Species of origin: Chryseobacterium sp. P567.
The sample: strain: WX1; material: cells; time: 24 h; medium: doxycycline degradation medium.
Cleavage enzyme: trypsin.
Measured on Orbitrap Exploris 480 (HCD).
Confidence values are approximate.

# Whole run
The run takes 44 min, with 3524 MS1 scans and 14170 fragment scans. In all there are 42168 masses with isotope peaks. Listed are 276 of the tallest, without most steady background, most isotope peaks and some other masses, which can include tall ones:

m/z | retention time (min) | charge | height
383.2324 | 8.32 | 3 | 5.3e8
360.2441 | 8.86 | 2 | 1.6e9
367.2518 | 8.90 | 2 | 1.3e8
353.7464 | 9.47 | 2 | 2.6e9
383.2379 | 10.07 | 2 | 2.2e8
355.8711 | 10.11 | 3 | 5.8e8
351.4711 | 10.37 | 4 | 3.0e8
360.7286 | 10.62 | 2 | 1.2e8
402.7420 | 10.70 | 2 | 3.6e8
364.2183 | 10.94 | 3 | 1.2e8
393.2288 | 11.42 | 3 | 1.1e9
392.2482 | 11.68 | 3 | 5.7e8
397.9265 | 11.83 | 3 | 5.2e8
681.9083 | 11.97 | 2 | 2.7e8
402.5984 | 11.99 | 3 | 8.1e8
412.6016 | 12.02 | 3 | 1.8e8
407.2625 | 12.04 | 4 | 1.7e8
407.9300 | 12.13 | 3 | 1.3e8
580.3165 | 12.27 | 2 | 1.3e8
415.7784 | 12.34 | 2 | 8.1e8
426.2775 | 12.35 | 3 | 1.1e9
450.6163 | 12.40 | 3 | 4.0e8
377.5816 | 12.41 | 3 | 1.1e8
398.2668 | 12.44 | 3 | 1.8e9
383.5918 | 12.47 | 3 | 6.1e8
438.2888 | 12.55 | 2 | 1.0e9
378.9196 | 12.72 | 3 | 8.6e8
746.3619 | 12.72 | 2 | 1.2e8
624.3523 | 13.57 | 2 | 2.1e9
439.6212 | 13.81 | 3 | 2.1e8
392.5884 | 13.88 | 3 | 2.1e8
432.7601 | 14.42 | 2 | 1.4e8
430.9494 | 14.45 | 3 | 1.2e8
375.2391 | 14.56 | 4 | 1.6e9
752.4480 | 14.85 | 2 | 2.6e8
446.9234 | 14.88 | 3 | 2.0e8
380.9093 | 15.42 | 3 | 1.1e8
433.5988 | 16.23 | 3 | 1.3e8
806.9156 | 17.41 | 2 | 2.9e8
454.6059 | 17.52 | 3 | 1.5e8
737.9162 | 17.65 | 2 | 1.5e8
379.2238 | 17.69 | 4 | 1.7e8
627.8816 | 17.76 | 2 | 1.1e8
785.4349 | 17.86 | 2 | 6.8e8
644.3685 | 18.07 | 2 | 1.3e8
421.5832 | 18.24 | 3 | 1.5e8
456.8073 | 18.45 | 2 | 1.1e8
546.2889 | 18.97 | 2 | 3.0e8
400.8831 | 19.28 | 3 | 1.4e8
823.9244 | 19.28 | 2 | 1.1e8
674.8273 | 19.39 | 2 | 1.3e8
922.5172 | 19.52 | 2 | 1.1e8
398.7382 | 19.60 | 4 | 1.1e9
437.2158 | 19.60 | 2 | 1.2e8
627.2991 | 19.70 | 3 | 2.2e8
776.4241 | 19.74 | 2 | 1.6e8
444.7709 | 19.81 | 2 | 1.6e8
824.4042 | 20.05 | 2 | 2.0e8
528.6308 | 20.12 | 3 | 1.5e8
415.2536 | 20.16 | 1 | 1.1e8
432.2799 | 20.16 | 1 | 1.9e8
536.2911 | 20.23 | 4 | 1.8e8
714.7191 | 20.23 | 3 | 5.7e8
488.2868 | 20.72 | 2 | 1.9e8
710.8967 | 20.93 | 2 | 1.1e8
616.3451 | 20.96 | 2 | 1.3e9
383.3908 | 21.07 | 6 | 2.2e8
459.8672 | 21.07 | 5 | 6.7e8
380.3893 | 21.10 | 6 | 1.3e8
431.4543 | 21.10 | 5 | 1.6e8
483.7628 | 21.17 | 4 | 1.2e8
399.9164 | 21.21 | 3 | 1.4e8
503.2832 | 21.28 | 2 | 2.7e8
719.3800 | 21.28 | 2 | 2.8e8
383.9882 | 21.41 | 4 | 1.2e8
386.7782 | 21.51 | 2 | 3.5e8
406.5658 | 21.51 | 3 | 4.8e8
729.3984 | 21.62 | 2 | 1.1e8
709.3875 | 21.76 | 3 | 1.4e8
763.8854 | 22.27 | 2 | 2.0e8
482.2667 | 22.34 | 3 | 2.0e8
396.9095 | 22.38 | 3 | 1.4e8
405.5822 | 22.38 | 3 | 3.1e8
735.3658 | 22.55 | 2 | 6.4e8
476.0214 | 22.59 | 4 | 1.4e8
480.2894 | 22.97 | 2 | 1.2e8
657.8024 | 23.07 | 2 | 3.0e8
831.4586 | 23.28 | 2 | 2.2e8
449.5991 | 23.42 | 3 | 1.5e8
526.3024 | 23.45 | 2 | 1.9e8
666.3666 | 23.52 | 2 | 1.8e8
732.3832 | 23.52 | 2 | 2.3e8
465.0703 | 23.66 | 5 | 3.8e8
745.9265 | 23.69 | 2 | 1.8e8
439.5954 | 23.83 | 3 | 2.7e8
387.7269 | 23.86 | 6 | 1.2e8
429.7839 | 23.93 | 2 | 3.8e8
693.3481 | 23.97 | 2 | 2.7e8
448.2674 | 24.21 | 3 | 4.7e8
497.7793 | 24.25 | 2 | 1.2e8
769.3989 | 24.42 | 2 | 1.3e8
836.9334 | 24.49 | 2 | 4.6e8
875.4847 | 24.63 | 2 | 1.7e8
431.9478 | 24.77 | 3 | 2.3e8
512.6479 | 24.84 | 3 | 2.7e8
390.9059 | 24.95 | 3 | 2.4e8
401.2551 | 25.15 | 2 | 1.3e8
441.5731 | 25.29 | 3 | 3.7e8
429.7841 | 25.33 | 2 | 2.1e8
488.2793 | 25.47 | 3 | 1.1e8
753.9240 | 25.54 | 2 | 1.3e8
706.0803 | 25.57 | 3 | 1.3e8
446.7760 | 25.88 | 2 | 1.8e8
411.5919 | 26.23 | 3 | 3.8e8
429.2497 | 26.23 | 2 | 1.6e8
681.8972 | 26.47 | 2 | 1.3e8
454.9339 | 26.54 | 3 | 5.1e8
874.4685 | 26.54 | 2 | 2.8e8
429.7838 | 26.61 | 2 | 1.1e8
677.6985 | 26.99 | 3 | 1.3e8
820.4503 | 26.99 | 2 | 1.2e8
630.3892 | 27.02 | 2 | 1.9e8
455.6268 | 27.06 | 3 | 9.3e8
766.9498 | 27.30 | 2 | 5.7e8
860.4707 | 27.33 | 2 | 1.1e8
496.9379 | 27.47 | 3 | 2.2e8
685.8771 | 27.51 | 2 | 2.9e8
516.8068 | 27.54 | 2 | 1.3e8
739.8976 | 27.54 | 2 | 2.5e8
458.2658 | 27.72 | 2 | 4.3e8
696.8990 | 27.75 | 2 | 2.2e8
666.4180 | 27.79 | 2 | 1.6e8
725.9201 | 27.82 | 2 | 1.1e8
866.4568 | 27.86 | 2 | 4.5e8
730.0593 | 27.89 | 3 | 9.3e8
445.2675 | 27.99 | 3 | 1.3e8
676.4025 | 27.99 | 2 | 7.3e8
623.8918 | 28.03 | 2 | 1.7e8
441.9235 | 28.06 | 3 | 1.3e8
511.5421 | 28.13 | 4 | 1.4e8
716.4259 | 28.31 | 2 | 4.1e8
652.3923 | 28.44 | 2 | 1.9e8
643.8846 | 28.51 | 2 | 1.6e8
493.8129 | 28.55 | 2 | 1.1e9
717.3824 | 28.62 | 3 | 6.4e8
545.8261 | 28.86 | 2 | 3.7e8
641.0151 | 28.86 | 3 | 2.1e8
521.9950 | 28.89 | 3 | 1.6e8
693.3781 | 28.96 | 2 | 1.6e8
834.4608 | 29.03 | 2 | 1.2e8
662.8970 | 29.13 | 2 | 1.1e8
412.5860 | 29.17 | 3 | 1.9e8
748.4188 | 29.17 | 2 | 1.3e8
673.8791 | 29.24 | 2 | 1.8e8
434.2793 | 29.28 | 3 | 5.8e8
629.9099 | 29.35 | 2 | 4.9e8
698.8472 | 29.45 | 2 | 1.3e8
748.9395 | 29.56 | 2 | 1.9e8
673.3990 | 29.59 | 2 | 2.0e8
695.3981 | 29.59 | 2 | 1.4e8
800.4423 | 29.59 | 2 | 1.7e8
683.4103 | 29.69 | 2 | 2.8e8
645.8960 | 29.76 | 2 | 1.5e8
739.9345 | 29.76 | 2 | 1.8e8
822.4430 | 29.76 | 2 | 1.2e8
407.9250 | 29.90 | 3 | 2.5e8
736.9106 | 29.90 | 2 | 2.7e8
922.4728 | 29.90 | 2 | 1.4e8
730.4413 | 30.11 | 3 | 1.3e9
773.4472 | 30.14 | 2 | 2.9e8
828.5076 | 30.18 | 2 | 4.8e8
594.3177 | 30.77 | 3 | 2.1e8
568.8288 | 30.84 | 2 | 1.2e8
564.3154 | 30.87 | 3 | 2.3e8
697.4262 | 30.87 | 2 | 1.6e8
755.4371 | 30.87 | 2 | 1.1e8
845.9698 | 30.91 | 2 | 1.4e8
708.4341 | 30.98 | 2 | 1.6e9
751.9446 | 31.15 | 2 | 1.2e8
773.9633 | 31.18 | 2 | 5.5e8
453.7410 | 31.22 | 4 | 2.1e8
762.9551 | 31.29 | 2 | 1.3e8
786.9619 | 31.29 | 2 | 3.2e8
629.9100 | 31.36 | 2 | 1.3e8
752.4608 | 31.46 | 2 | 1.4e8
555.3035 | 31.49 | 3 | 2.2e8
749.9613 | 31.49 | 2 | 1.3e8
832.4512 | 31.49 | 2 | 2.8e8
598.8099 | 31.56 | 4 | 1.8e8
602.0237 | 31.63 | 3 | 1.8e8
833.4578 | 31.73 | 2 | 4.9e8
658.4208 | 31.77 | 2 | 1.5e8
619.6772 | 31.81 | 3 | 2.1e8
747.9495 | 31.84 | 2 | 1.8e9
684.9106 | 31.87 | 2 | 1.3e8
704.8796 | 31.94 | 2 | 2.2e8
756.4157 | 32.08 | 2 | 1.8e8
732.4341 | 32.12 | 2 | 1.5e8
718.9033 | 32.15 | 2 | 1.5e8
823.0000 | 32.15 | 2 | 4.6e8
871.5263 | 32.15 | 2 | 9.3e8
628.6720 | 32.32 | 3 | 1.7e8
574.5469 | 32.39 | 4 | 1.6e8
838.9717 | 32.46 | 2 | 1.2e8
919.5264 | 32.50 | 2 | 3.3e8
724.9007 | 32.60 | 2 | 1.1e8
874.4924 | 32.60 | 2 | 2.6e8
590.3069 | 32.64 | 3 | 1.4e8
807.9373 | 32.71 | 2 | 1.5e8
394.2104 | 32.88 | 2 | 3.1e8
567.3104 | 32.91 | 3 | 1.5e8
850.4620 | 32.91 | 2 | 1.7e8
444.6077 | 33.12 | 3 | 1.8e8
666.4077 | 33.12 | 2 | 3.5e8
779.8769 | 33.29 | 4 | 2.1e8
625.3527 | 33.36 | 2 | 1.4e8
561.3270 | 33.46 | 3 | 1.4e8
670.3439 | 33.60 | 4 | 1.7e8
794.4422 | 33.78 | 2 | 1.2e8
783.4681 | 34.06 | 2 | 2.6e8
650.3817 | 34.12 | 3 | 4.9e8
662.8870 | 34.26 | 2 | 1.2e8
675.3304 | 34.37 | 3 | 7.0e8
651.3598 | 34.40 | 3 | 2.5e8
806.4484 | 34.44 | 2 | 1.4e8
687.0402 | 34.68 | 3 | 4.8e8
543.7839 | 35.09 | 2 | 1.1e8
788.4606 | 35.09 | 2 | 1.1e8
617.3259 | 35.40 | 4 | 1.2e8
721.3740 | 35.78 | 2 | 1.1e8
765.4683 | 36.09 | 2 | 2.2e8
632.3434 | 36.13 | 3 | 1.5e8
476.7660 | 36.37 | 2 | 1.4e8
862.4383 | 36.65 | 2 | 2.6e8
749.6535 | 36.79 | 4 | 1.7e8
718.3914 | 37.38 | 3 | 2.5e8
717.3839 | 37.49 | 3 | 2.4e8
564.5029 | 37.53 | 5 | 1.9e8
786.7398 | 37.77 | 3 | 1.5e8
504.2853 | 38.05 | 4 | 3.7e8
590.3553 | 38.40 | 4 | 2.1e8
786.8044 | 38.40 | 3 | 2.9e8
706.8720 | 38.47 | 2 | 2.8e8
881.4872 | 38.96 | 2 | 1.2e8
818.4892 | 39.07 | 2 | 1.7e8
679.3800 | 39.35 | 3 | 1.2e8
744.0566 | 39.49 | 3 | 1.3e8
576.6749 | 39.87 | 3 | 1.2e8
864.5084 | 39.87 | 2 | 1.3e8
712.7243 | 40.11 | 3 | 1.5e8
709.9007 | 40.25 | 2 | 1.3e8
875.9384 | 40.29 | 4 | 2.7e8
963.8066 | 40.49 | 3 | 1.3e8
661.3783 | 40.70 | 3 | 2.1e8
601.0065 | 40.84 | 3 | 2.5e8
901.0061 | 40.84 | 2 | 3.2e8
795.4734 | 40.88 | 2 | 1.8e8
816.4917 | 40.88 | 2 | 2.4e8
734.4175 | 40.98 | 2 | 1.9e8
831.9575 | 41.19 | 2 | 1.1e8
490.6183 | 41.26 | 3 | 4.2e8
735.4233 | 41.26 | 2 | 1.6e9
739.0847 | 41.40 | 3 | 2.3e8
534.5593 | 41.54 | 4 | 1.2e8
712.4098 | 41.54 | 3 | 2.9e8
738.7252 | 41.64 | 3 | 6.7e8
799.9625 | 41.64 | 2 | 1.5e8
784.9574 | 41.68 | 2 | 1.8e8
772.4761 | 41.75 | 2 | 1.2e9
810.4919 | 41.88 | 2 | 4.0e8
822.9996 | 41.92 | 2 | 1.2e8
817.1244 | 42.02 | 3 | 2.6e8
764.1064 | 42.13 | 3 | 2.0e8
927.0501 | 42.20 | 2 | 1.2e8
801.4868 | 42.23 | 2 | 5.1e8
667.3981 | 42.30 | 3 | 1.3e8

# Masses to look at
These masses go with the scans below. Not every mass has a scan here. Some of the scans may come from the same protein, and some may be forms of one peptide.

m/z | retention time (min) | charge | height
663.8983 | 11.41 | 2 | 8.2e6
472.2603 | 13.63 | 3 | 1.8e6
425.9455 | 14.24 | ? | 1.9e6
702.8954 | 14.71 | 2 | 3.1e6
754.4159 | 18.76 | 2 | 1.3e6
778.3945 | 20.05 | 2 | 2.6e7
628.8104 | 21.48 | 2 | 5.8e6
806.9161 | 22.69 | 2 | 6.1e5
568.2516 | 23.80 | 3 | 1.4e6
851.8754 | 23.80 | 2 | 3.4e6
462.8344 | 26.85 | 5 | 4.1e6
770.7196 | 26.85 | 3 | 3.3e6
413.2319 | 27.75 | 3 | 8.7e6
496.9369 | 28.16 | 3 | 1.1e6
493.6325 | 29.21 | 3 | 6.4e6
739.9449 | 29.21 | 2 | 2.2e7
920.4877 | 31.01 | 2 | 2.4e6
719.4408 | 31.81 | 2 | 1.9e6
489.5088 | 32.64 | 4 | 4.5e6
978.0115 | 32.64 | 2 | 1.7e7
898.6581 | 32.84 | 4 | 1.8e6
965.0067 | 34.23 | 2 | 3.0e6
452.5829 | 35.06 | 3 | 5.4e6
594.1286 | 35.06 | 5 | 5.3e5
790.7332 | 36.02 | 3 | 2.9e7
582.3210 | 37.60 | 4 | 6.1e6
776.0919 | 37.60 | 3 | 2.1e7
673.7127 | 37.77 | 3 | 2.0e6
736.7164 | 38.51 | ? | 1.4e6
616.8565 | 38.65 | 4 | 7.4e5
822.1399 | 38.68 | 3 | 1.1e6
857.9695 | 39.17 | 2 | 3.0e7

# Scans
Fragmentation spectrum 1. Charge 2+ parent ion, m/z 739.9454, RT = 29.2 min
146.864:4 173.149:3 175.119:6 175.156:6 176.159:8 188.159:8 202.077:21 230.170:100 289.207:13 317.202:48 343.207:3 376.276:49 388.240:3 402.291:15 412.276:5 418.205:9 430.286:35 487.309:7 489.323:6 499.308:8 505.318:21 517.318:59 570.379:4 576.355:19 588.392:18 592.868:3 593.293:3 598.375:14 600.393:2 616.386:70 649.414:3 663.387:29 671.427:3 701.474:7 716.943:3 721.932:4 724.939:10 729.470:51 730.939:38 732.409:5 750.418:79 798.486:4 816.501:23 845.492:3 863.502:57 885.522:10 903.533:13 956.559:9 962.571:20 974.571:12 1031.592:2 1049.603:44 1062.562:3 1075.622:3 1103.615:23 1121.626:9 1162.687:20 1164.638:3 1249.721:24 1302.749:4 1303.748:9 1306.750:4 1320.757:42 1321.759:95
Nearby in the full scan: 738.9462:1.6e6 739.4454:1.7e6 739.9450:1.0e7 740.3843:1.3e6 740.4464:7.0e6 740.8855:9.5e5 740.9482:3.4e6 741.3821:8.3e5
Interpretation: (tmt)-SLSVISSAEK(tmt)
Confidence: confident, 99%
Peaks accounted for:
tag ion: 230.170
a1: 289.207
b1: 317.202
y1: 376.276
a2: 402.291
b2-H2O: 412.276
b2: 430.286
y2-H2O: 487.309
a3: 489.323
b3-H2O: 499.308
y2: 505.318
b3: 517.318
y3: 576.355
a4: 588.392
b4-H2O: 598.375
b4: 616.386
y4: 663.387
a5: 701.474
b5: 729.470
precursor-H2O^2: 730.939
y5-H2O: 732.409
y5: 750.418
b6-H2O: 798.486
b6: 816.501
y6-H2O: 845.492
y6: 863.502
b7-H2O: 885.522
b7: 903.533
b8-H2O: 956.559
y7: 962.571
b8: 974.571
y8-H2O: 1031.592
y8: 1049.603
a9: 1075.622
b9: 1103.615
y9: 1162.687

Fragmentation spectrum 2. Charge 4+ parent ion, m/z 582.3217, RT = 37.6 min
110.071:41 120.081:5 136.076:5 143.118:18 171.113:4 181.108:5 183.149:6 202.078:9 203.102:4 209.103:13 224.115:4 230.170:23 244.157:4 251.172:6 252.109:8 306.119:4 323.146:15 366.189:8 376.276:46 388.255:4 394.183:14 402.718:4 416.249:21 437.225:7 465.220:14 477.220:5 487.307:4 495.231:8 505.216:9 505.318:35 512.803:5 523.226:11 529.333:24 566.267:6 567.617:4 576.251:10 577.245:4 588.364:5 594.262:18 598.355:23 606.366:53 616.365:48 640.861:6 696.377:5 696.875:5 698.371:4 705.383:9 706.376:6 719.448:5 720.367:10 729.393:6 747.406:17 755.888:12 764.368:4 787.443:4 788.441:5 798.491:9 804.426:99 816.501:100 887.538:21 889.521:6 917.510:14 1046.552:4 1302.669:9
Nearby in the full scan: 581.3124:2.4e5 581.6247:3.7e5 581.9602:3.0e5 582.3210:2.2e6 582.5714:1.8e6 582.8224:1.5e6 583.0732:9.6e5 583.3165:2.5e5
Interpretation: (tmt)-WISMGIEAANHAPITEK(tmt)
Confidence: confident, 99%
Peaks accounted for:
immonium H: 110.071
GI-CO internal: 143.118
GI internal: 171.113
HA-CO internal: 181.108
HA internal: 209.103
NH-CO internal: 224.115
tag ion: 230.170
y2-H2O^2: 244.157
NH internal: 252.109
ANH internal: 323.146
y1: 376.276
a1: 388.255
AANH internal: 394.183
b1: 416.249
y2-H2O: 487.307
y2: 505.318
y7^2: 512.803
b2: 529.333
b3-H2O: 598.355
y3: 606.366
b3: 616.365
y10^2: 640.861
y11-H2O^2: 696.377
y11-NH3^2: 696.875
y11^2: 705.383
y4: 719.448
b11^2: 720.367
b4-H2O: 729.393
b4: 747.406
b12^2: 755.888
y5-H2O: 798.491
b5: 804.426
y5: 816.501
y6: 887.538
a6: 889.521
b6: 917.510
b7: 1046.552
b10: 1302.669

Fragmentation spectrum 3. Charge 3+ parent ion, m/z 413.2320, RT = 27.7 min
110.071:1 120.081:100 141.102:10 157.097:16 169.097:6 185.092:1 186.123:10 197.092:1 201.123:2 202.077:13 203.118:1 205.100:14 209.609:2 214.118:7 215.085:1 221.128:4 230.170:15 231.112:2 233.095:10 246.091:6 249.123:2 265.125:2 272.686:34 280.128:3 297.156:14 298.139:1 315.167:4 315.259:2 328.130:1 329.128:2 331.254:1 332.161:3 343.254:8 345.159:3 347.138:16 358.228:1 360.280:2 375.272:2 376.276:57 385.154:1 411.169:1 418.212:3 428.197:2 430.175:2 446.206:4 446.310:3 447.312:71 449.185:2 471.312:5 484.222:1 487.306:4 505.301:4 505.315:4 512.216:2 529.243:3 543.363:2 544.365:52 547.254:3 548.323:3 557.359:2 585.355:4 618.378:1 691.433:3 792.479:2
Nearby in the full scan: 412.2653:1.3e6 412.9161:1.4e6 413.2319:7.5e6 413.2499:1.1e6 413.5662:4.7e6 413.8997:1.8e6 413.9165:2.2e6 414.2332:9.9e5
Interpretation: TMNVTFPAK(tmt)
Confidence: confident, 99%
Peaks accounted for:
immonium F: 120.081
PA-CO internal: 141.102
PA internal: 169.097
NV-CO internal: 186.123
VT internal: 201.123
a2: 205.100
NV internal: 214.118
b2-H2O: 215.085
TF-CO internal: 221.128
tag ion: 230.170
TF-H2O internal: 231.112
b2: 233.095
MN internal: 246.091
TF internal: 249.123
y3^2: 272.686
NVT-H2O internal: 297.156
NVT internal: 315.167
b3-H2O: 329.128
MNV internal: 345.159
b3: 347.138
y1: 376.276
a4: 418.212
b4-H2O: 428.197
b4: 446.206
y2: 447.312
b5-H2O: 529.243
y3: 544.365
b5: 547.254
y4: 691.433
y5: 792.479

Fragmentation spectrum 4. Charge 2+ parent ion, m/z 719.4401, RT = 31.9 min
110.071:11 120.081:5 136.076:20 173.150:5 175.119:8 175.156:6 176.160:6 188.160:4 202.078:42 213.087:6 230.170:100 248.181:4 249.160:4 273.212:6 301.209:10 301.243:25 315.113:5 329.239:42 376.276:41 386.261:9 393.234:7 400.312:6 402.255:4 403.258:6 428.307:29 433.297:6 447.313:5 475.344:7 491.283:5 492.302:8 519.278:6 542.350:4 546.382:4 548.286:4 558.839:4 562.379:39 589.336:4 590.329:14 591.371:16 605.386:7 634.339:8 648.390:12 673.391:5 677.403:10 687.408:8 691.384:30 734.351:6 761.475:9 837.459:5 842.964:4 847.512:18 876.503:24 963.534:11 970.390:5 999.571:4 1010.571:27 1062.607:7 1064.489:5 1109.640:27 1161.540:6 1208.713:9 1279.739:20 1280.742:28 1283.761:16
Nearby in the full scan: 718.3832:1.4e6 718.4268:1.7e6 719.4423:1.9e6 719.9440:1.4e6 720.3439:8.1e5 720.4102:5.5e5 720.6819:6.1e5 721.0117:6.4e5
Interpretation: (tmt)-VVYGIDSVK(tmt)
Confidence: confident, 99%
Peaks accounted for:
immonium Y: 136.076
tag ion: 230.170
a1: 301.243
b1: 329.239
y1: 376.276
a2: 400.312
b2: 428.307
y2: 475.344
y3: 562.379
b3: 591.371
b4: 648.390
y4: 677.403
b5: 761.475
y6: 847.512
b6: 876.503
b7: 963.534
y7: 1010.571
b8: 1062.607
y8: 1109.640

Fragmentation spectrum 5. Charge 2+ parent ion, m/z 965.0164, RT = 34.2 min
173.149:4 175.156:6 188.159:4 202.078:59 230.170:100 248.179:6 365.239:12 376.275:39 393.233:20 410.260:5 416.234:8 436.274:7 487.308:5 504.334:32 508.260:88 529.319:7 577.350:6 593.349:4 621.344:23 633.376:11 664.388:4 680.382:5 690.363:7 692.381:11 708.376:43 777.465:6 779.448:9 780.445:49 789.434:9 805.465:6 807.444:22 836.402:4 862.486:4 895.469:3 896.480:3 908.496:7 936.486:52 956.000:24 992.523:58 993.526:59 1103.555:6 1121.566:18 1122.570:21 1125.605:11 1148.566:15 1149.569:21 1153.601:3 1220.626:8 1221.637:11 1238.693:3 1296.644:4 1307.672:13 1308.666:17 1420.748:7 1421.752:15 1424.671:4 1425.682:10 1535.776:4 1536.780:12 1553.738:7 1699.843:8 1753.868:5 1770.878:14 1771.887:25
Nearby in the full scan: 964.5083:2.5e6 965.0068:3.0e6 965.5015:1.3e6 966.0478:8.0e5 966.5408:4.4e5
Interpretation: (tmt)-YDLSVEPDFEQK(tmt) picked at isotope +1
Confidence: fairly confident, 90%
Peaks accounted for:
tag ion: 230.170
a1: 365.239
y1: 376.275
b1: 393.233
y2-NH3: 487.308
y2: 504.334
b2: 508.260
a3: 593.349
b3: 621.344
y3: 633.376
a4: 680.382
b4-H2O: 690.363
b4: 708.376
a5: 779.448
y4: 780.445
b5-H2O: 789.434
b5: 807.444
y5: 895.469
y5 iso1: 896.480
a6: 908.496
b6: 936.486
precursor-NH3^2: 956.000
y6: 992.523
y6 iso1: 993.526
y7-H2O: 1103.555
y7: 1121.566
y7 iso1: 1122.570
b8: 1148.566
b8 iso1: 1149.569
y8: 1220.626
y8 iso1: 1221.637
y9: 1307.672
y9 iso1: 1308.666
y10: 1420.748
y10 iso1: 1421.752
b10: 1424.671
b10 iso1: 1425.682
y11: 1535.776
y11 iso1: 1536.780

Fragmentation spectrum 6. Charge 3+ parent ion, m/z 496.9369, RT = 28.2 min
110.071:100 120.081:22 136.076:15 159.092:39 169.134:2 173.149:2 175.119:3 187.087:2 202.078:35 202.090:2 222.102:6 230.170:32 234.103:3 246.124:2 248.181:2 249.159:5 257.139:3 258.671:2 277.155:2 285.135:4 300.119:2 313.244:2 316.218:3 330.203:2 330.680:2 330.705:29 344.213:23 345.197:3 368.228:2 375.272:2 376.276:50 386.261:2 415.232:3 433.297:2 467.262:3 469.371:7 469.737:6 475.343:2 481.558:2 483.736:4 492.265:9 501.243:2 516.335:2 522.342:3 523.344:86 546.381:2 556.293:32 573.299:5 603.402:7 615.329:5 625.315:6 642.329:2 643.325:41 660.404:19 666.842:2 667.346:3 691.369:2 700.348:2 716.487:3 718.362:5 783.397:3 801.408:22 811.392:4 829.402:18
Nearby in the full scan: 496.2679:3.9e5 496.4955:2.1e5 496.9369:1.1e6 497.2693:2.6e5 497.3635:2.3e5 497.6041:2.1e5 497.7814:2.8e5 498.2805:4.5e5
Interpretation: (tmt)-NPDSWHFK(tmt)
Confidence: confident, 98%
Peaks accounted for:
immonium H: 110.071
immonium F: 120.081
immonium W: 159.092
tag ion: 230.170
HF-CO internal: 257.139
HF internal: 285.135
PDS internal: 300.119
a1: 316.218
y3^2: 330.705
b1: 344.213
y1: 376.276
y4-NH3^2: 415.232
y5^2: 467.262
b6^2: 483.736
y2: 523.344
b3: 556.293
y7^2: 573.299
a4: 615.329
b4-H2O: 625.315
b4: 643.325
y3: 660.404
a5: 801.408
b5-H2O: 811.392
b5: 829.402

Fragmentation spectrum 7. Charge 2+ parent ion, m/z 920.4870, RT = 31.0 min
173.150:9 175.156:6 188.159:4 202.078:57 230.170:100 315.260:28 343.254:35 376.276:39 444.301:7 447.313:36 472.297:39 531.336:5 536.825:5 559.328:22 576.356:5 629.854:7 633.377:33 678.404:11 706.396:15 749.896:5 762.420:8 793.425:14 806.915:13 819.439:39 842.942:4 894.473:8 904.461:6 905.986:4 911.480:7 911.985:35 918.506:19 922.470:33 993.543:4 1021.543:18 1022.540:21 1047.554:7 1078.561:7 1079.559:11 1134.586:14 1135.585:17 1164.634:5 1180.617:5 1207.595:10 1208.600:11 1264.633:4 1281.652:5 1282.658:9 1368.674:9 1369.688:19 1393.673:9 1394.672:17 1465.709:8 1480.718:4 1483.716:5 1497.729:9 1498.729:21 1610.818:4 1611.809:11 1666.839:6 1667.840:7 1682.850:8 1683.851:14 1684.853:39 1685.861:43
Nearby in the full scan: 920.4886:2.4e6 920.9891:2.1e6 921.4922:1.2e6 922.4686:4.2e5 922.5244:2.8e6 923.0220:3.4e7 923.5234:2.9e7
Interpretation: (tmt)-IESFSEVGEGEAK(tmt)
Confidence: confident, 99%
Peaks accounted for:
tag ion: 230.170
a1: 315.260
b1: 343.254
y1: 376.276
a2: 444.301
y2: 447.313
b2: 472.297
a3: 531.336
b3: 559.328
y3: 576.356
y4: 633.377
a4: 678.404
b4: 706.396
y5: 762.420
b5: 793.425
y6: 819.439
a6: 894.473
b6-H2O: 904.461
precursor-H2O^2: 911.480
precursor-NH3^2: 911.985
y7: 918.506
b6: 922.470
a7: 993.543
b7: 1021.543
b7 iso1: 1022.540
y8: 1047.554
b8: 1078.561
y9: 1134.586
y9 iso1: 1135.585
b9: 1207.595
b9 iso1: 1208.600
b10: 1264.633
y10: 1281.652
y11: 1368.674
b11: 1393.673
y12: 1497.729

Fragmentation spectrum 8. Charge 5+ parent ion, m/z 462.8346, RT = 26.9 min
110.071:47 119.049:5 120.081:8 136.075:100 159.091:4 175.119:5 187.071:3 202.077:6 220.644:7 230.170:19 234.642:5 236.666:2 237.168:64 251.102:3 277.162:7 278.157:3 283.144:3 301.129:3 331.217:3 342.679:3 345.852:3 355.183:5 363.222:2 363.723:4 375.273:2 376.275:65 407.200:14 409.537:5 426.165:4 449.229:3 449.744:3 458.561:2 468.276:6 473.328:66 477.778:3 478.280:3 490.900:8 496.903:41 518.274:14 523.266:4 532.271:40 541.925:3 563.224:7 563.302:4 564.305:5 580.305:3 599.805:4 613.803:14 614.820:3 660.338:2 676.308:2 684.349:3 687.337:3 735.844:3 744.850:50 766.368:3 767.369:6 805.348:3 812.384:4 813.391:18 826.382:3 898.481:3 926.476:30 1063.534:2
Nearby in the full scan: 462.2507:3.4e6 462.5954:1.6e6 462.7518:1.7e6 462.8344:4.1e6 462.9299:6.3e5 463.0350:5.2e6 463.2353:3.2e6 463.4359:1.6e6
Interpretation: (tmt)-THSEEIHYFDYADPK(tmt)
Confidence: confident, 99%
Peaks accounted for:
immonium H: 110.071
immonium F: 120.081
immonium Y: 136.075
AD internal: 187.071
tag ion: 230.170
b2^2: 234.642
y2^2: 237.168
b3^2: 278.157
HY internal: 301.129
b1: 331.217
b4^2: 342.679
b7^3: 355.183
y1: 376.275
b5^2: 407.200
b8^3: 409.537
YFD internal: 426.165
b9^3: 458.561
b2: 468.276
y2: 473.328
b10^3: 496.903
b7-H2O^2: 523.266
b7^2: 532.271
HYFD internal: 563.224
b8^2: 613.803
b4: 684.349
b9^2: 687.337
b10-H2O^2: 735.844
b10^2: 744.850
b5: 813.391
b11^2: 826.382
a6: 898.481
b6: 926.476
b7: 1063.534

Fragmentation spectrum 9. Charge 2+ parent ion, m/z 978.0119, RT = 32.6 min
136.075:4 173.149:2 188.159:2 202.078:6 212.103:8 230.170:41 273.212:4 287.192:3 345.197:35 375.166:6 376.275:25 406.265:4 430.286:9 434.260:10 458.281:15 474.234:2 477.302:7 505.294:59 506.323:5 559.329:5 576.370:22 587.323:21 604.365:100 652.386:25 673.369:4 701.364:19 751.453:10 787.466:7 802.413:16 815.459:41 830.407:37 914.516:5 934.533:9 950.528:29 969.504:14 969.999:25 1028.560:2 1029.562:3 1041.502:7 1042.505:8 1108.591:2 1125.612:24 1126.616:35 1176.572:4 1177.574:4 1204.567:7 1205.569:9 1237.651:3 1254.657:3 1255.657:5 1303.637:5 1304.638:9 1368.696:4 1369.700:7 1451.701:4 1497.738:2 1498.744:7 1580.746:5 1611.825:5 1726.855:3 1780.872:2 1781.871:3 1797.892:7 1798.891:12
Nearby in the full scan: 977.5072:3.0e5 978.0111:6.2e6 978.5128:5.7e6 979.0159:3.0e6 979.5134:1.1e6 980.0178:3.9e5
Interpretation: (tmt)-DIENEPNYVFEK(tmt)
Confidence: confident, 99%
Peaks accounted for:
immonium Y: 136.075
tag ion: 230.170
b1: 345.197
PNY internal: 375.166
y1: 376.275
a2: 430.286
b2: 458.281
PNYV internal: 474.234
a3: 559.329
b3: 587.323
y3: 652.386
a4: 673.369
b4: 701.364
y4: 751.453
a5: 802.413
b5: 830.407
y5: 914.516
precursor-NH3^2: 969.504
precursor-NH3^2 iso1: 969.999
y6: 1028.560
b7: 1041.502
b7 iso1: 1042.505
y7-NH3: 1108.591
y7: 1125.612
a8: 1176.572
a8 iso1: 1177.574
b8: 1204.567
b8 iso1: 1205.569
y8: 1254.657
b9: 1303.637
y9: 1368.696
y10: 1497.738

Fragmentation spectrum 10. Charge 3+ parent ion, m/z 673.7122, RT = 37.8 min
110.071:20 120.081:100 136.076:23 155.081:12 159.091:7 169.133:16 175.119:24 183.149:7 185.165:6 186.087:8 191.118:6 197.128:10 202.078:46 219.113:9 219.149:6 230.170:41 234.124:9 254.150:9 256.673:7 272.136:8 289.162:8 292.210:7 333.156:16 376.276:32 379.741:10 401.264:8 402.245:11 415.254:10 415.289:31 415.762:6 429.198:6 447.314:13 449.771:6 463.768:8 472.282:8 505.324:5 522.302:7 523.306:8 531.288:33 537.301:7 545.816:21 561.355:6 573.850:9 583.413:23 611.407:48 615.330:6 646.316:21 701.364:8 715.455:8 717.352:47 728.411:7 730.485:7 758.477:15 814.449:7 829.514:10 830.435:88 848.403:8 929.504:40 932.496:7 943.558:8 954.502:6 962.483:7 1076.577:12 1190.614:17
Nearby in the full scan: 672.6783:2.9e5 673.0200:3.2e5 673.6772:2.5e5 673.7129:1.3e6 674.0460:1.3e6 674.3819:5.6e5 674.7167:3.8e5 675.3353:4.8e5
Interpretation: K(tmt)GPVFANFVLADEINR
Confidence: confident, 98%
Peaks accounted for:
immonium F: 120.081
GP internal: 155.081
PV-CO internal: 169.133
y1: 175.119
AN internal: 186.087
FA-CO internal: 191.118
PV internal: 197.128
FA internal: 219.113
tag ion: 230.170
GPV internal: 254.150
b3^2: 256.673
y2-NH3: 272.136
y2: 289.162
FAN internal: 333.156
b5^2: 379.741
y3: 402.245
b2: 415.289
LADE internal: 429.198
b7-NH3^2: 463.768
b7^2: 472.282
y4: 531.288
b8-NH3^2: 537.301
b8^2: 545.816
a4: 583.413
b4: 611.407
y5: 646.316
y6: 717.352
a5: 730.485
b5: 758.477
b6: 829.514
y7: 830.435
y8: 929.504
b7: 943.558
y9: 1076.577
y10: 1190.614

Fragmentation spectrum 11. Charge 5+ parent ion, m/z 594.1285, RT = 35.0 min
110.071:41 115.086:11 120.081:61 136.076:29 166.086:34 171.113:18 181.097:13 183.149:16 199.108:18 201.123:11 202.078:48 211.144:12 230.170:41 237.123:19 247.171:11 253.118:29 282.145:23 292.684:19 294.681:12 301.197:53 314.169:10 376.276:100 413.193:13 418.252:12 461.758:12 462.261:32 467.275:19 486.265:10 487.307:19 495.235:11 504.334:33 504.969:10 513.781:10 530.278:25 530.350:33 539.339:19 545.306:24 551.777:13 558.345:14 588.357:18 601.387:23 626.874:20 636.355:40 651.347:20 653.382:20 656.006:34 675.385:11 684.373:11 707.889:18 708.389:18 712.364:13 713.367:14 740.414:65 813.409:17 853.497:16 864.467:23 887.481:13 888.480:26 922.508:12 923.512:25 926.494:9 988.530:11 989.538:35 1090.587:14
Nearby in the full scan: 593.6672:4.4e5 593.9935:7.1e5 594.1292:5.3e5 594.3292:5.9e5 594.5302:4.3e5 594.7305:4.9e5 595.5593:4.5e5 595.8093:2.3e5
Interpretation: K(tmt)YDVEIAAIHAMHQEILSSPQK(tmt)
Confidence: tentative, 40%
Runners-up: (tmt)-KYDVEIAAIHAMHQEILSSPQK(tmt) (doubtful, 10%)
Peaks accounted for (best match):
immonium H: 110.071
immonium Y: 136.076
tag ion: 230.170
y3-NH3^2: 292.684
y3^2: 301.197
EIA internal: 314.169
y1: 376.276
y2-NH3: 487.307
y2: 504.334
y3: 601.387
b3: 636.355
b15^3: 656.006
b5: 864.467
precursor^3: 989.538

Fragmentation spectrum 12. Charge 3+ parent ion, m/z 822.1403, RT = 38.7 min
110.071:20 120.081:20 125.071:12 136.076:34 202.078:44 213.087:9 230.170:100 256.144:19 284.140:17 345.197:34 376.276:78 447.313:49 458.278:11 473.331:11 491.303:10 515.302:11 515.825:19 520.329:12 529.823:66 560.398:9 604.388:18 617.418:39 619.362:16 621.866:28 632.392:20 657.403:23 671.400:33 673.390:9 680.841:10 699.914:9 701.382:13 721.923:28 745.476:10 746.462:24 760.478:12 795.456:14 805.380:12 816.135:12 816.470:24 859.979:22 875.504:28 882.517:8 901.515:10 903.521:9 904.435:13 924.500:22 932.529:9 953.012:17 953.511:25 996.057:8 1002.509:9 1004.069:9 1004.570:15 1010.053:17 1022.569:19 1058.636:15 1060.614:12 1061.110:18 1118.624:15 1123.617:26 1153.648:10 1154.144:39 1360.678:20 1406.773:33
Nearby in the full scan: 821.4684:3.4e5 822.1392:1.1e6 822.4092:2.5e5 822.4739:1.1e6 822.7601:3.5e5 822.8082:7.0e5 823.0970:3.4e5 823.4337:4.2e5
Interpretation: (tmt)-DLGWK(tmt)PSVTFEEGLAK(tmt)
Confidence: confident, 99%
Peaks accounted for:
immonium F: 120.081
tag ion: 230.170
b1: 345.197
y1: 376.276
y2: 447.313
b2: 458.278
b3: 515.302
b5^2: 529.823
y3: 560.398
y4: 617.418
b7^2: 621.866
b8^2: 671.400
a4: 673.390
b4: 701.382
b9^2: 721.923
y5: 746.462
b10^2: 795.456
precursor-H2O^3: 816.135
precursor-NH3^3: 816.470
b11^2: 859.979
y6: 875.504
y12^2: 882.517
b12^2: 924.500
b13^2: 953.012
b13^2 iso1: 953.511
y14^2: 1004.069
y7-H2O: 1004.570
y7: 1022.569
b5: 1058.636
y15^2: 1060.614
y15^2 iso1: 1061.110
y8: 1123.617
y11: 1406.773

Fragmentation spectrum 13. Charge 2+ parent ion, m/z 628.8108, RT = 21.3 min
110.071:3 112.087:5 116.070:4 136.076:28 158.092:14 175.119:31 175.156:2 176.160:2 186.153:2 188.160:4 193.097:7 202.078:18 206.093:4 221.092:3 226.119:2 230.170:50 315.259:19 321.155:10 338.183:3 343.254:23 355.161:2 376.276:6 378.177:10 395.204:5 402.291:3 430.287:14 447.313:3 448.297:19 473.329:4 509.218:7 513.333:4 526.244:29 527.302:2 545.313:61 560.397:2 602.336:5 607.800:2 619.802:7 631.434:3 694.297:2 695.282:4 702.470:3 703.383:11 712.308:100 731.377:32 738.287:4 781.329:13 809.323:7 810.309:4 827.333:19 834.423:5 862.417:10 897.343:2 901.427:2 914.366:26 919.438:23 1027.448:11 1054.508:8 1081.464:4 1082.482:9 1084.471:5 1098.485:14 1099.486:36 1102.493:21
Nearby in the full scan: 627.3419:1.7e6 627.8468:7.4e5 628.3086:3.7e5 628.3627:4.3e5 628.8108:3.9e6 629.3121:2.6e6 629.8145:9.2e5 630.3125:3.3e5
Interpretation: (tmt)-LSN(deam)GEMGYR
Confidence: confident, 99%
Peaks accounted for:
immonium R-NH3: 112.087
immonium Y: 136.076
y1-NH3: 158.092
y1: 175.119
GY-CO internal: 193.097
GY internal: 221.092
tag ion: 230.170
a1: 315.259
y2-NH3: 321.155
y2: 338.183
b1: 343.254
y3-NH3: 378.177
y3: 395.204
a2: 402.291
b2: 430.287
y4-NH3: 509.218
y4: 526.244
b3-H2O: 527.302
b3: 545.313
b4: 602.336
precursor-H2O^2: 619.802
y6-H2O: 694.297
y6-NH3: 695.282
a5: 703.383
y6: 712.308
b5: 731.377
y7-H2O: 809.323
y7-NH3: 810.309
y7: 827.333
a6: 834.423
b6: 862.417
y8-NH3: 897.343
b7-H2O: 901.427
y8: 914.366
b7: 919.438

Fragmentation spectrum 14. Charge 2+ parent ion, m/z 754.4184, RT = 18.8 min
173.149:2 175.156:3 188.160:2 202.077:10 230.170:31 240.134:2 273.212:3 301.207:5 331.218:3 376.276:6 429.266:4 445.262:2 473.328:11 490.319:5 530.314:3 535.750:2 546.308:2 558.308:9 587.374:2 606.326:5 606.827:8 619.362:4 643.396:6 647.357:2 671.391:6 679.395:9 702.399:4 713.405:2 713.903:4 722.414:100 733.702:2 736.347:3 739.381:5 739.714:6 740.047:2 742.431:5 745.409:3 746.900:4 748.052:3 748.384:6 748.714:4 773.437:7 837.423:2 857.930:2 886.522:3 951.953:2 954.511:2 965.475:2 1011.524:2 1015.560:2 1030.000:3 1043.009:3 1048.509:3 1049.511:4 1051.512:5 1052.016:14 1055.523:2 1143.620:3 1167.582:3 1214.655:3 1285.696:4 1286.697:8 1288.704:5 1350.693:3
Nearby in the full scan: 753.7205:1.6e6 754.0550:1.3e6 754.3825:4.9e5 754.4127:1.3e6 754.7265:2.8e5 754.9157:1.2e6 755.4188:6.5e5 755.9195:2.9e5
Interpretation: (tmt)-AQEIAM(ox)ENK(tmt)
Confidence: fairly confident, 90%
Peaks accounted for:
tag ion: 230.170
a1: 273.212
b1: 301.207
y1: 376.276
b2: 429.266
y2: 490.319
a3: 530.314
b3: 558.308
y3: 619.362
a4: 643.396
b4: 671.391
y4-CH4SO: 702.399
precursor-CH4SO^2: 722.414
b5: 742.431
precursor-H2O^2: 745.409
y4-H2O: 748.384
y5-CH4SO: 773.437
y6-CH4SO: 886.522
b7-CH4SO: 954.511
y7-CH4SO: 1015.560
y8-CH4SO: 1143.620

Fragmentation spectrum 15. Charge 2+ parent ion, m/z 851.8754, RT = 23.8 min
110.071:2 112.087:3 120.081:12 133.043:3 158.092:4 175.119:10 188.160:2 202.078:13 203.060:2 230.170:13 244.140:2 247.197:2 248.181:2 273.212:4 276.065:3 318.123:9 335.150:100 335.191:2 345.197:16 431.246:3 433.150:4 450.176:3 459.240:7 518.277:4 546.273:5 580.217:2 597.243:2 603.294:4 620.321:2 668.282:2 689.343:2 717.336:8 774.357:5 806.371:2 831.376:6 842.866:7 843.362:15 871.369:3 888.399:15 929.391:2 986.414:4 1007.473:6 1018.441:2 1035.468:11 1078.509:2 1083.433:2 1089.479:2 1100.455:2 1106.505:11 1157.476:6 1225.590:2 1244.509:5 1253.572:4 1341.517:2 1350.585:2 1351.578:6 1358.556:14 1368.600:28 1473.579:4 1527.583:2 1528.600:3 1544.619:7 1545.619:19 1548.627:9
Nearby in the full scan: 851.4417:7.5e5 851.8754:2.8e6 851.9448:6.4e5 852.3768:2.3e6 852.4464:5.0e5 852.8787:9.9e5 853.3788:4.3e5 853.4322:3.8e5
Interpretation: (tmt)-DNSGNGGGFAFDC(cam)R
Confidence: confident, 99%
Peaks accounted for:
immonium R-NH3: 112.087
immonium F: 120.081
immonium C(cam): 133.043
y1-NH3: 158.092
y1: 175.119
tag ion: 230.170
DC(cam) internal: 276.065
y2-NH3: 318.123
y2: 335.150
b1: 345.197
a2: 431.246
y3-NH3: 433.150
y3: 450.176
b2: 459.240
a3: 518.277
b3: 546.273
y4-NH3: 580.217
y4: 597.243
b4: 603.294
y5: 668.282
a5: 689.343
b5: 717.336
b6: 774.357
b7: 831.376
precursor-H2O^2: 842.866
precursor-NH3^2: 843.362
b8-NH3: 871.369
b8: 888.399
y8: 929.391
y9: 986.414
a9: 1007.473
b9-NH3: 1018.441
b9: 1035.468
a10: 1078.509
y10-NH3: 1083.433
b10-NH3: 1089.479
y10: 1100.455
b10: 1106.505
y11: 1157.476
y12: 1244.509
b11: 1253.572
y13-NH3: 1341.517
b12-H2O: 1350.585
b12-NH3: 1351.578
y13: 1358.556
b12: 1368.600

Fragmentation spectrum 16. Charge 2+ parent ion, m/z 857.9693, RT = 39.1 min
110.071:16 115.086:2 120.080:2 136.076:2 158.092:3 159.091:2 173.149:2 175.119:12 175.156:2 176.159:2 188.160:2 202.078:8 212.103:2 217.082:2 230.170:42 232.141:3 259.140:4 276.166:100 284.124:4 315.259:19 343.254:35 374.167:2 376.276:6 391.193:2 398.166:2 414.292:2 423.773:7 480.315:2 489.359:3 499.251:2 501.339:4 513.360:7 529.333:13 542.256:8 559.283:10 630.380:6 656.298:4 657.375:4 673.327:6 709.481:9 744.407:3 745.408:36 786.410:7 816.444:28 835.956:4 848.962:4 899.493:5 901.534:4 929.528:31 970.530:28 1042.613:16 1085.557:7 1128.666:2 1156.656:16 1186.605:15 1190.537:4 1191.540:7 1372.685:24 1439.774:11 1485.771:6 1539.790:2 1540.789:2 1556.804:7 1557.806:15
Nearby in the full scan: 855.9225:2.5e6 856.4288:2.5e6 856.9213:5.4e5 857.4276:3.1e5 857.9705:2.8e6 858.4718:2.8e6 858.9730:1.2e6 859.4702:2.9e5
Interpretation: (tmt)-LWTDAIINPADTR
Confidence: confident, 99%
Peaks accounted for:
y1-NH3: 158.092
immonium W: 159.091
y1: 175.119
NP internal: 212.103
TD internal: 217.082
tag ion: 230.170
y2-NH3: 259.140
y2: 276.166
PAD internal: 284.124
a1: 315.259
b1: 343.254
y3-NH3: 374.167
y3: 391.193
NPAD internal: 398.166
a2: 501.339
b2: 529.333
y5-NH3: 542.256
y5: 559.283
b3: 630.380
y6-NH3: 656.298
y6: 673.327
b4: 745.408
y7: 786.410
b5: 816.444
precursor-H2O^2: 848.962
y8: 899.493
a6: 901.534
b6: 929.528
y9: 970.530
b7: 1042.613
y10: 1085.557
a8: 1128.666
b8: 1156.656
y11: 1186.605
y12: 1372.685
b11: 1439.774

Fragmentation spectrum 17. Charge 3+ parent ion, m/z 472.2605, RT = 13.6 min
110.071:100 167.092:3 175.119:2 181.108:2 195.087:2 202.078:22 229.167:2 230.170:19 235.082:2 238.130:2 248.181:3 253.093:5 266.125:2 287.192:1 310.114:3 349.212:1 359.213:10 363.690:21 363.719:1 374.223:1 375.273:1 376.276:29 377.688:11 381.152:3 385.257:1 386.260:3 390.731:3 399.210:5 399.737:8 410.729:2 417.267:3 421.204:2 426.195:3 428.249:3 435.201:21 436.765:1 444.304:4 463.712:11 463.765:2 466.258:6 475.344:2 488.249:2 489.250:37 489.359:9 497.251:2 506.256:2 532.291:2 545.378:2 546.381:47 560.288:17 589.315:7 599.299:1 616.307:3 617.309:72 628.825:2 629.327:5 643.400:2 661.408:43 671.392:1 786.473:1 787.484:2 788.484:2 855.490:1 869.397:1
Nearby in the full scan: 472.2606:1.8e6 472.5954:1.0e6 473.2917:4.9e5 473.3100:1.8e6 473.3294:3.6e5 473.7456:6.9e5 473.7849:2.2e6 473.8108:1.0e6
Interpretation: (tmt)-GSDAGHN(deam)GLK(tmt)
Confidence: confident, 99%
Peaks accounted for:
immonium H: 110.071
GH-CO internal: 167.092
GH internal: 195.087
tag ion: 230.170
HN(deam) internal: 253.093
AGH internal: 266.125
b1: 287.192
GHN(deam) internal: 310.114
b2: 374.223
y1: 376.276
b6^2: 377.688
DAGH internal: 381.152
y5^2: 399.737
b7-H2O^2: 426.195
y6^2: 428.249
b7^2: 435.201
b8^2: 463.712
y7^2: 463.765
precursor-H2O^3: 466.258
b3: 489.250
y2: 489.359
a4: 532.291
y3: 546.381
b4: 560.288
a5: 589.315
b5-H2O: 599.299
b5: 617.309
y4-H2O: 643.400
y4: 661.408
y6: 855.490
b7: 869.397

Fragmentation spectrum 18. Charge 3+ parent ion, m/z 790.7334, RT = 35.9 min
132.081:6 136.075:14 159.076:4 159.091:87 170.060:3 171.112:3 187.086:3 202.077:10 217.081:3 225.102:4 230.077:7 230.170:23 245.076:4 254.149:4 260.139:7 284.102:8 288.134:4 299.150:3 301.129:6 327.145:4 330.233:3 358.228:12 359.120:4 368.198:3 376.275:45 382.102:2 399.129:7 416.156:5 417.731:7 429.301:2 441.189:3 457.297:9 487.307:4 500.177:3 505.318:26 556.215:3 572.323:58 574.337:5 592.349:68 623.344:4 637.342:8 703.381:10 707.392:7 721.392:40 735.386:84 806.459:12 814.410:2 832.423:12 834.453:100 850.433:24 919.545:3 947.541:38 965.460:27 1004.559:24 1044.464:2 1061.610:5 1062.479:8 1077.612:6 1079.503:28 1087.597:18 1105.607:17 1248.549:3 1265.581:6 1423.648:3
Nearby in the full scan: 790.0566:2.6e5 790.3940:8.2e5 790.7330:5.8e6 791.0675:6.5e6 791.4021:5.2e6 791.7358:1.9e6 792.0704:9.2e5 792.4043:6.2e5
Interpretation: (tmt)-QVDYVLGTWN(deam)EEEAEK(tmt) picked at isotope +1
Confidence: leaning, 75%
Runners-up: (tmt)-QVDYVLGTWNEEEAEK(tmt) picked at isotope +2 (doubtful, 15%)
Peaks accounted for (best match):
immonium Y: 136.075
GT internal: 159.076
immonium W: 159.091
LG internal: 171.112
N(deam)E-CO internal: 217.081
tag ion: 230.170
N(deam)E internal: 245.076
TW-CO internal: 260.139
TW internal: 288.134
a1: 330.233
b1: 358.228
y1: 376.275
a2: 429.301
b2: 457.297
y2-H2O: 487.307
y2: 505.318
b3: 572.323
a4: 707.392
b4: 735.386
a5: 806.459
b5: 834.453
a6: 919.545
b6: 947.541
b7: 1004.559
a8: 1077.612
b8-H2O: 1087.597
b8: 1105.607

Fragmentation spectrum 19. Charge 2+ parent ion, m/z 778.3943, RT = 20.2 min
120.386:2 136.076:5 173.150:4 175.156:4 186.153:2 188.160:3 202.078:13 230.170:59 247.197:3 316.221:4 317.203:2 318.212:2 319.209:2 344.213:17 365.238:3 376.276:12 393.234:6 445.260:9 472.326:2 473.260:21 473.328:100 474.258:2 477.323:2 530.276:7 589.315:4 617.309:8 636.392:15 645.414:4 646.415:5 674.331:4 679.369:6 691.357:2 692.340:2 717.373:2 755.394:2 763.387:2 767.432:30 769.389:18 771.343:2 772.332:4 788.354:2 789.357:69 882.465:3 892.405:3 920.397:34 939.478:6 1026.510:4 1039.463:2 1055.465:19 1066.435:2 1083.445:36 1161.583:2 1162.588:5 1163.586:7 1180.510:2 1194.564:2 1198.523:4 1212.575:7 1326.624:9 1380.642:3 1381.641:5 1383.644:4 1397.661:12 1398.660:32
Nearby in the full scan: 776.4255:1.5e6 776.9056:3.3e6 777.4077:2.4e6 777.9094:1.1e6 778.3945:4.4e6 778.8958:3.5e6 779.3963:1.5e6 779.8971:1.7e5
Interpretation: (tmt)-NEGSGDMYPK(tmt)
Confidence: confident, 99%
Peaks accounted for:
immonium Y: 136.076
tag ion: 230.170
a1: 316.221
b1: 344.213
y1: 376.276
a2: 445.260
b2: 473.260
y2: 473.328
b3: 530.276
a4: 589.315
b4: 617.309
y3: 636.392
b5: 674.331
y4: 767.432
precursor-H2O^2: 769.389
b6-H2O: 771.343
b6-NH3: 772.332
b6: 789.357
y5: 882.465
a7: 892.405
b7: 920.397
y6: 939.478
y7: 1026.510
b8-NH3: 1066.435
b9: 1180.510
y9-H2O: 1194.564
y9: 1212.575

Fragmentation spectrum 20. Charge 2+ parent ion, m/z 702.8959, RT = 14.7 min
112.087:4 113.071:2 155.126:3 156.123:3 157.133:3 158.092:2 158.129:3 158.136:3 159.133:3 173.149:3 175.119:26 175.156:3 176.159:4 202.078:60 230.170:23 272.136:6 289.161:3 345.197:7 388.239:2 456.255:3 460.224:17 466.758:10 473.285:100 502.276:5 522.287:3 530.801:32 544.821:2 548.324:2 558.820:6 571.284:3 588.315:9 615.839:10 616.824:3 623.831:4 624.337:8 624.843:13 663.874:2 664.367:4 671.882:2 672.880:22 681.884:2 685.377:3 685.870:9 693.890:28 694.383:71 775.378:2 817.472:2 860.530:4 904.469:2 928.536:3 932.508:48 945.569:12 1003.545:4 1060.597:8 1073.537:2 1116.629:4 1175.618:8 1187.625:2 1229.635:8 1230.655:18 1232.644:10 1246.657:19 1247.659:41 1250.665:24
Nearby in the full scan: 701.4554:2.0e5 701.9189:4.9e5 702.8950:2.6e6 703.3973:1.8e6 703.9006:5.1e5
Interpretation: (tmt)-DDK(tmt)DALNR
Confidence: fairly confident, 95%
Peaks accounted for:
immonium R-NH3: 112.087
y1-NH3: 158.092
y1: 175.119
tag ion: 230.170
y2-NH3: 272.136
y2: 289.161
b1: 345.197
y4-NH3: 456.255
b2: 460.224
b4^2: 466.758
y4: 473.285
b5^2: 502.276
y7-NH3^2: 522.287
y7^2: 530.801
b6^2: 558.820
y5-NH3: 571.284
y5: 588.315
b7^2: 615.839
precursor-H2O^2: 693.890
precursor-NH3^2: 694.383
y6-NH3: 928.536
b4: 932.508
y6: 945.569
b5: 1003.545
y7: 1060.597
b6: 1116.629

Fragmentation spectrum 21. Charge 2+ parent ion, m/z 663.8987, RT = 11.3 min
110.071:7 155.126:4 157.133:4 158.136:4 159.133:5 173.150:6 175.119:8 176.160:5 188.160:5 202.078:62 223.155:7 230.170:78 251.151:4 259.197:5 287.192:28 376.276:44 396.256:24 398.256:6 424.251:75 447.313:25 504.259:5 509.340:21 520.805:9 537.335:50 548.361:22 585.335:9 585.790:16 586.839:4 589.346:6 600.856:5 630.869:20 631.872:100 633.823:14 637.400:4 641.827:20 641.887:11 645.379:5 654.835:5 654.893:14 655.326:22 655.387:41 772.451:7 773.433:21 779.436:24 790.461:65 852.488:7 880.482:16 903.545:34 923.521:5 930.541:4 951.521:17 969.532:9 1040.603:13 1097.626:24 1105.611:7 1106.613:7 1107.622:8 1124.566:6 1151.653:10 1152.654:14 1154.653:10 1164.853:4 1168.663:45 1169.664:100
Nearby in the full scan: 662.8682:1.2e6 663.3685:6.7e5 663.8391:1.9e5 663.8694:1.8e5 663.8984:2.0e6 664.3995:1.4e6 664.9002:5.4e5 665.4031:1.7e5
Interpretation: (tmt)-GHIQNTAK(tmt)
Confidence: confident, 98%
Peaks accounted for:
immonium H: 110.071
HI-CO internal: 223.155
tag ion: 230.170
HI internal: 251.151
a1: 259.197
b1: 287.192
y1: 376.276
a2: 396.256
b2: 424.251
y2: 447.313
a3: 509.340
y7^2: 520.805
b3: 537.335
y3: 548.361
y4-NH3: 645.379
precursor-H2O^2: 654.893
precursor-NH3^2: 655.387
y5-H2O: 772.451
y5-NH3: 773.433
b5: 779.436
y5: 790.461
a6: 852.488
b6: 880.482
y6: 903.545
a7: 923.521
b7: 951.521
y7: 1040.603

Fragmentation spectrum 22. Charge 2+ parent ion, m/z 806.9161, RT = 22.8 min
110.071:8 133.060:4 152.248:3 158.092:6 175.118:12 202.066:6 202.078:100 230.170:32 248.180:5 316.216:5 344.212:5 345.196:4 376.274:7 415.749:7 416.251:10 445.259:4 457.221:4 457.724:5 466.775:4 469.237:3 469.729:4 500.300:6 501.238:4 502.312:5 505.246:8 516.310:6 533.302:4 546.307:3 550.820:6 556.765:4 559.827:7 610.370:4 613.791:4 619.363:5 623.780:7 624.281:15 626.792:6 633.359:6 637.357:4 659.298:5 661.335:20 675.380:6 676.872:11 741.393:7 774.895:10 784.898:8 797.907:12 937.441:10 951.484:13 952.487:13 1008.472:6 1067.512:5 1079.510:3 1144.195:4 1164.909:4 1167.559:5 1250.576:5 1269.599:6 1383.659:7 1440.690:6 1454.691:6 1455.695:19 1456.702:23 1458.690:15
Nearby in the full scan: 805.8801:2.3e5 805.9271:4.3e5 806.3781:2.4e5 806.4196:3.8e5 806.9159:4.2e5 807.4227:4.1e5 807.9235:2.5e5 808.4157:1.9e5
Interpretation: (tmt)-NTTDFEAASTVAR picked at isotope +1
Confidence: confident, 99%
Peaks accounted for:
y1-NH3: 158.092
y1: 175.118
tag ion: 230.170
a1: 316.216
b1: 344.212
b2: 445.259
y5: 533.302
b3: 546.307
b4: 661.335
y7: 675.380
b6: 937.441
y9: 951.484
y9 iso1: 952.487
b7: 1008.472
b8: 1079.510
y11: 1167.559
b10-NH3: 1250.576

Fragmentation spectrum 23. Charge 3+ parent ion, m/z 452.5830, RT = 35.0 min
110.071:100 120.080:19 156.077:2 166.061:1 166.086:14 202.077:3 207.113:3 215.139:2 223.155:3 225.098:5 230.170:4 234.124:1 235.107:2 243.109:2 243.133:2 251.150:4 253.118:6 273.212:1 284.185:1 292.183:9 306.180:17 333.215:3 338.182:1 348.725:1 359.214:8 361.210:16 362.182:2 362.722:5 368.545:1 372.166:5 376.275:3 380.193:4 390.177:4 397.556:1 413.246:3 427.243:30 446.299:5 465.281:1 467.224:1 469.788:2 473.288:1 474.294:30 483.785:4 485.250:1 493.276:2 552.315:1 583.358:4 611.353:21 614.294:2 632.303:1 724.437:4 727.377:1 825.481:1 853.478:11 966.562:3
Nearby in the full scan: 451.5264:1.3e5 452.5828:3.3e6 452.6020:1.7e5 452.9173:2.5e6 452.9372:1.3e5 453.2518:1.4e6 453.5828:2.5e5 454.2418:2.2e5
Interpretation: (tmt)-MLHIEIHSF
Confidence: confident, 99%
Peaks accounted for:
immonium H: 110.071
immonium F: 120.080
y1: 166.086
IE-CO internal: 215.139
LH-CO internal: 223.155
HS internal: 225.098
tag ion: 230.170
y2-H2O: 235.107
IE internal: 243.133
LH internal: 251.150
y2: 253.118
b3^2: 306.180
a1: 333.215
IHS internal: 338.182
b1: 361.210
HIE-H2O internal: 362.182
b4^2: 362.722
y3-H2O: 372.166
HIE internal: 380.193
y3: 390.177
b5^2: 427.243
a2: 446.299
EIHS internal: 467.224
b2: 474.294
b6^2: 483.785
y4-H2O: 485.250
LHIE internal: 493.276
b7^2: 552.315
a3: 583.358
b3: 611.353
y5-H2O: 614.294
y5: 632.303
b4: 724.437
y6-H2O: 727.377
a5: 825.481
b5: 853.478
b6: 966.562

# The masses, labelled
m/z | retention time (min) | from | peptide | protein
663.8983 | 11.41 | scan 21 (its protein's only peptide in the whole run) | (tmt)-GHIQNTAK(tmt) | DUF2807 domain-containing protein (A0AAD0YWJ6) (rests on one peptide)
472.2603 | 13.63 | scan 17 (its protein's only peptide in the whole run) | (tmt)-GSDAGHN(deam)GLK(tmt) | pth (rests on one peptide)
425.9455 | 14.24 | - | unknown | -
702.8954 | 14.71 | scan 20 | (tmt)-DDK(tmt)DALNR | Acyl-CoA carboxylase subunit beta (A0A411DPF5)
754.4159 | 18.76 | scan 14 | (tmt)-AQEIAM(ox)ENK(tmt) | Acyl-CoA carboxylase subunit beta (A0A411DPF5)
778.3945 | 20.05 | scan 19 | (tmt)-NEGSGDMYPK(tmt) | M1 family peptidase (A0A411DQ93)
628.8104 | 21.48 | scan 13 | (tmt)-LSN(deam)GEMGYR | Peptidase M61 (A0A411DQB2)
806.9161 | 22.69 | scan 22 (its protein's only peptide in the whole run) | (tmt)-NTTDFEAASTVAR picked at isotope +1 | Zinc-dependent metalloprotease family protein (A0AAJ1VIZ5) (rests on one peptide)
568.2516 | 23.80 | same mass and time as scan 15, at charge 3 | (tmt)-DNSGNGGGFAFDC(cam)R | ATP-binding protein (A0A411DRD4)
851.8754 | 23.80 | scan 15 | (tmt)-DNSGNGGGFAFDC(cam)R | ATP-binding protein (A0A411DRD4)
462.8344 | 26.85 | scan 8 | (tmt)-THSEEIHYFDYADPK(tmt) | Peptidase M61 (A0A411DQB2)
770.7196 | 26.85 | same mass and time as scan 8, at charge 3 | (tmt)-THSEEIHYFDYADPK(tmt) | Peptidase M61 (A0A411DQB2)
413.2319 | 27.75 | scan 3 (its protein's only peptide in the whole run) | TMNVTFPAK(tmt) | YceI family protein (A0A411DHL6) (rests on one peptide)
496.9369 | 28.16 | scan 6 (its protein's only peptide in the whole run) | (tmt)-NPDSWHFK(tmt) | ccoN (rests on one peptide)
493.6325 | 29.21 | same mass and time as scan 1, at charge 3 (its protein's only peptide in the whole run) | (tmt)-SLSVISSAEK(tmt) | Uncharacterized protein (A0A411DKT2) (rests on one peptide)
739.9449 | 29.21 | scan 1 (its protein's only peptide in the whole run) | (tmt)-SLSVISSAEK(tmt) | Uncharacterized protein (A0A411DKT2) (rests on one peptide)
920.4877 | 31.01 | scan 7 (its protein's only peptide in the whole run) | (tmt)-IESFSEVGEGEAK(tmt) | FAD-dependent oxidoreductase (A0A411DU57) (rests on one peptide)
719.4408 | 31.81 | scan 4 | (tmt)-VVYGIDSVK(tmt) | Erythromycin biosynthesis protein CIII-like C-terminal domain-containing protein (A0A411DKM4)
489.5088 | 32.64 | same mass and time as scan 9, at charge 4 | (tmt)-DIENEPNYVFEK(tmt) | rfbB
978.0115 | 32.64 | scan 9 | (tmt)-DIENEPNYVFEK(tmt) | rfbB
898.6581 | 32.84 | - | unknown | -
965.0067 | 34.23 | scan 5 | (tmt)-YDLSVEPDFEQK(tmt) picked at isotope +1 | M1 family peptidase (A0A411DQ93)
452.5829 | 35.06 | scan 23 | (tmt)-MLHIEIHSF | ATP-binding protein (A0A411DRD4)
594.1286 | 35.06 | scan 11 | K(tmt)YDVEIAAIHAMHQEILSSPQK(tmt) (only a guess) | Glycosyltransferase (A0A411DR49), if the peptide is right
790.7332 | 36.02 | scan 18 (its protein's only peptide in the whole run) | (tmt)-QVDYVLGTWN(deam)EEEAEK(tmt) picked at isotope +1 (uncertain) | pth (rests on one peptide)
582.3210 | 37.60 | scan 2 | (tmt)-WISMGIEAANHAPITEK(tmt) | a variant or close relative of Acyl-CoA carboxylase subunit beta (A0A411DPF5)
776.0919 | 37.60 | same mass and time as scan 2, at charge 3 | (tmt)-WISMGIEAANHAPITEK(tmt) | a variant or close relative of Acyl-CoA carboxylase subunit beta (A0A411DPF5)
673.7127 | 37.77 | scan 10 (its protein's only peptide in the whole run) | K(tmt)GPVFANFVLADEINR | MoxR family ATPase (A0A1Z3W3W2) (rests on one peptide)
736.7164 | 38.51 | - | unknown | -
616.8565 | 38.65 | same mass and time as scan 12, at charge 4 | (tmt)-DLGWK(tmt)PSVTFEEGLAK(tmt) | rfbB
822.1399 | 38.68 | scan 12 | (tmt)-DLGWK(tmt)PSVTFEEGLAK(tmt) | rfbB
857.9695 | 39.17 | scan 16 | (tmt)-LWTDAIINPADTR | Acyl-CoA carboxylase subunit beta (A0A411DPF5)

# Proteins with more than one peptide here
- Scans 2, 14, 16 and 20: 4 peptides of Acyl-CoA carboxylase subunit beta (EU348_13850, A0A411DPF5, Chryseobacterium indologenes) or of its close relatives.
- Scans 5 and 19: 2 peptides of M1 family peptidase (EU348_15745, A0A411DQ93, Chryseobacterium indologenes). These scans cover residues 48-59 and 404-413 of its 543 residues.
- Scans 8 and 13: 2 peptides of Peptidase M61 (EU348_15740, A0A411DQB2, Chryseobacterium indologenes). These scans cover residues 315-329 and 417-425 of its 618 residues.
- Scans 9 and 12: 2 peptides of dTDP-glucose 4,6-dehydratase (rfbB, A0AAJ1VJY9, Chryseobacterium gambrini). These scans cover residues 47-58 and 315-330 of its 359 residues.
- Scans 15 and 23: 2 peptides of ATP-binding protein (EU348_17585, A0A411DRD4, Chryseobacterium indologenes). These scans cover residues 1-9 and 19-32 of its 135 residues.
- Scans 17 and 18: 2 peptides of Peptidyl-tRNA hydrolase (pth, A0A411DR74, Chryseobacterium indologenes). These scans cover residues 106-115 and 142-157 of its 187 residues.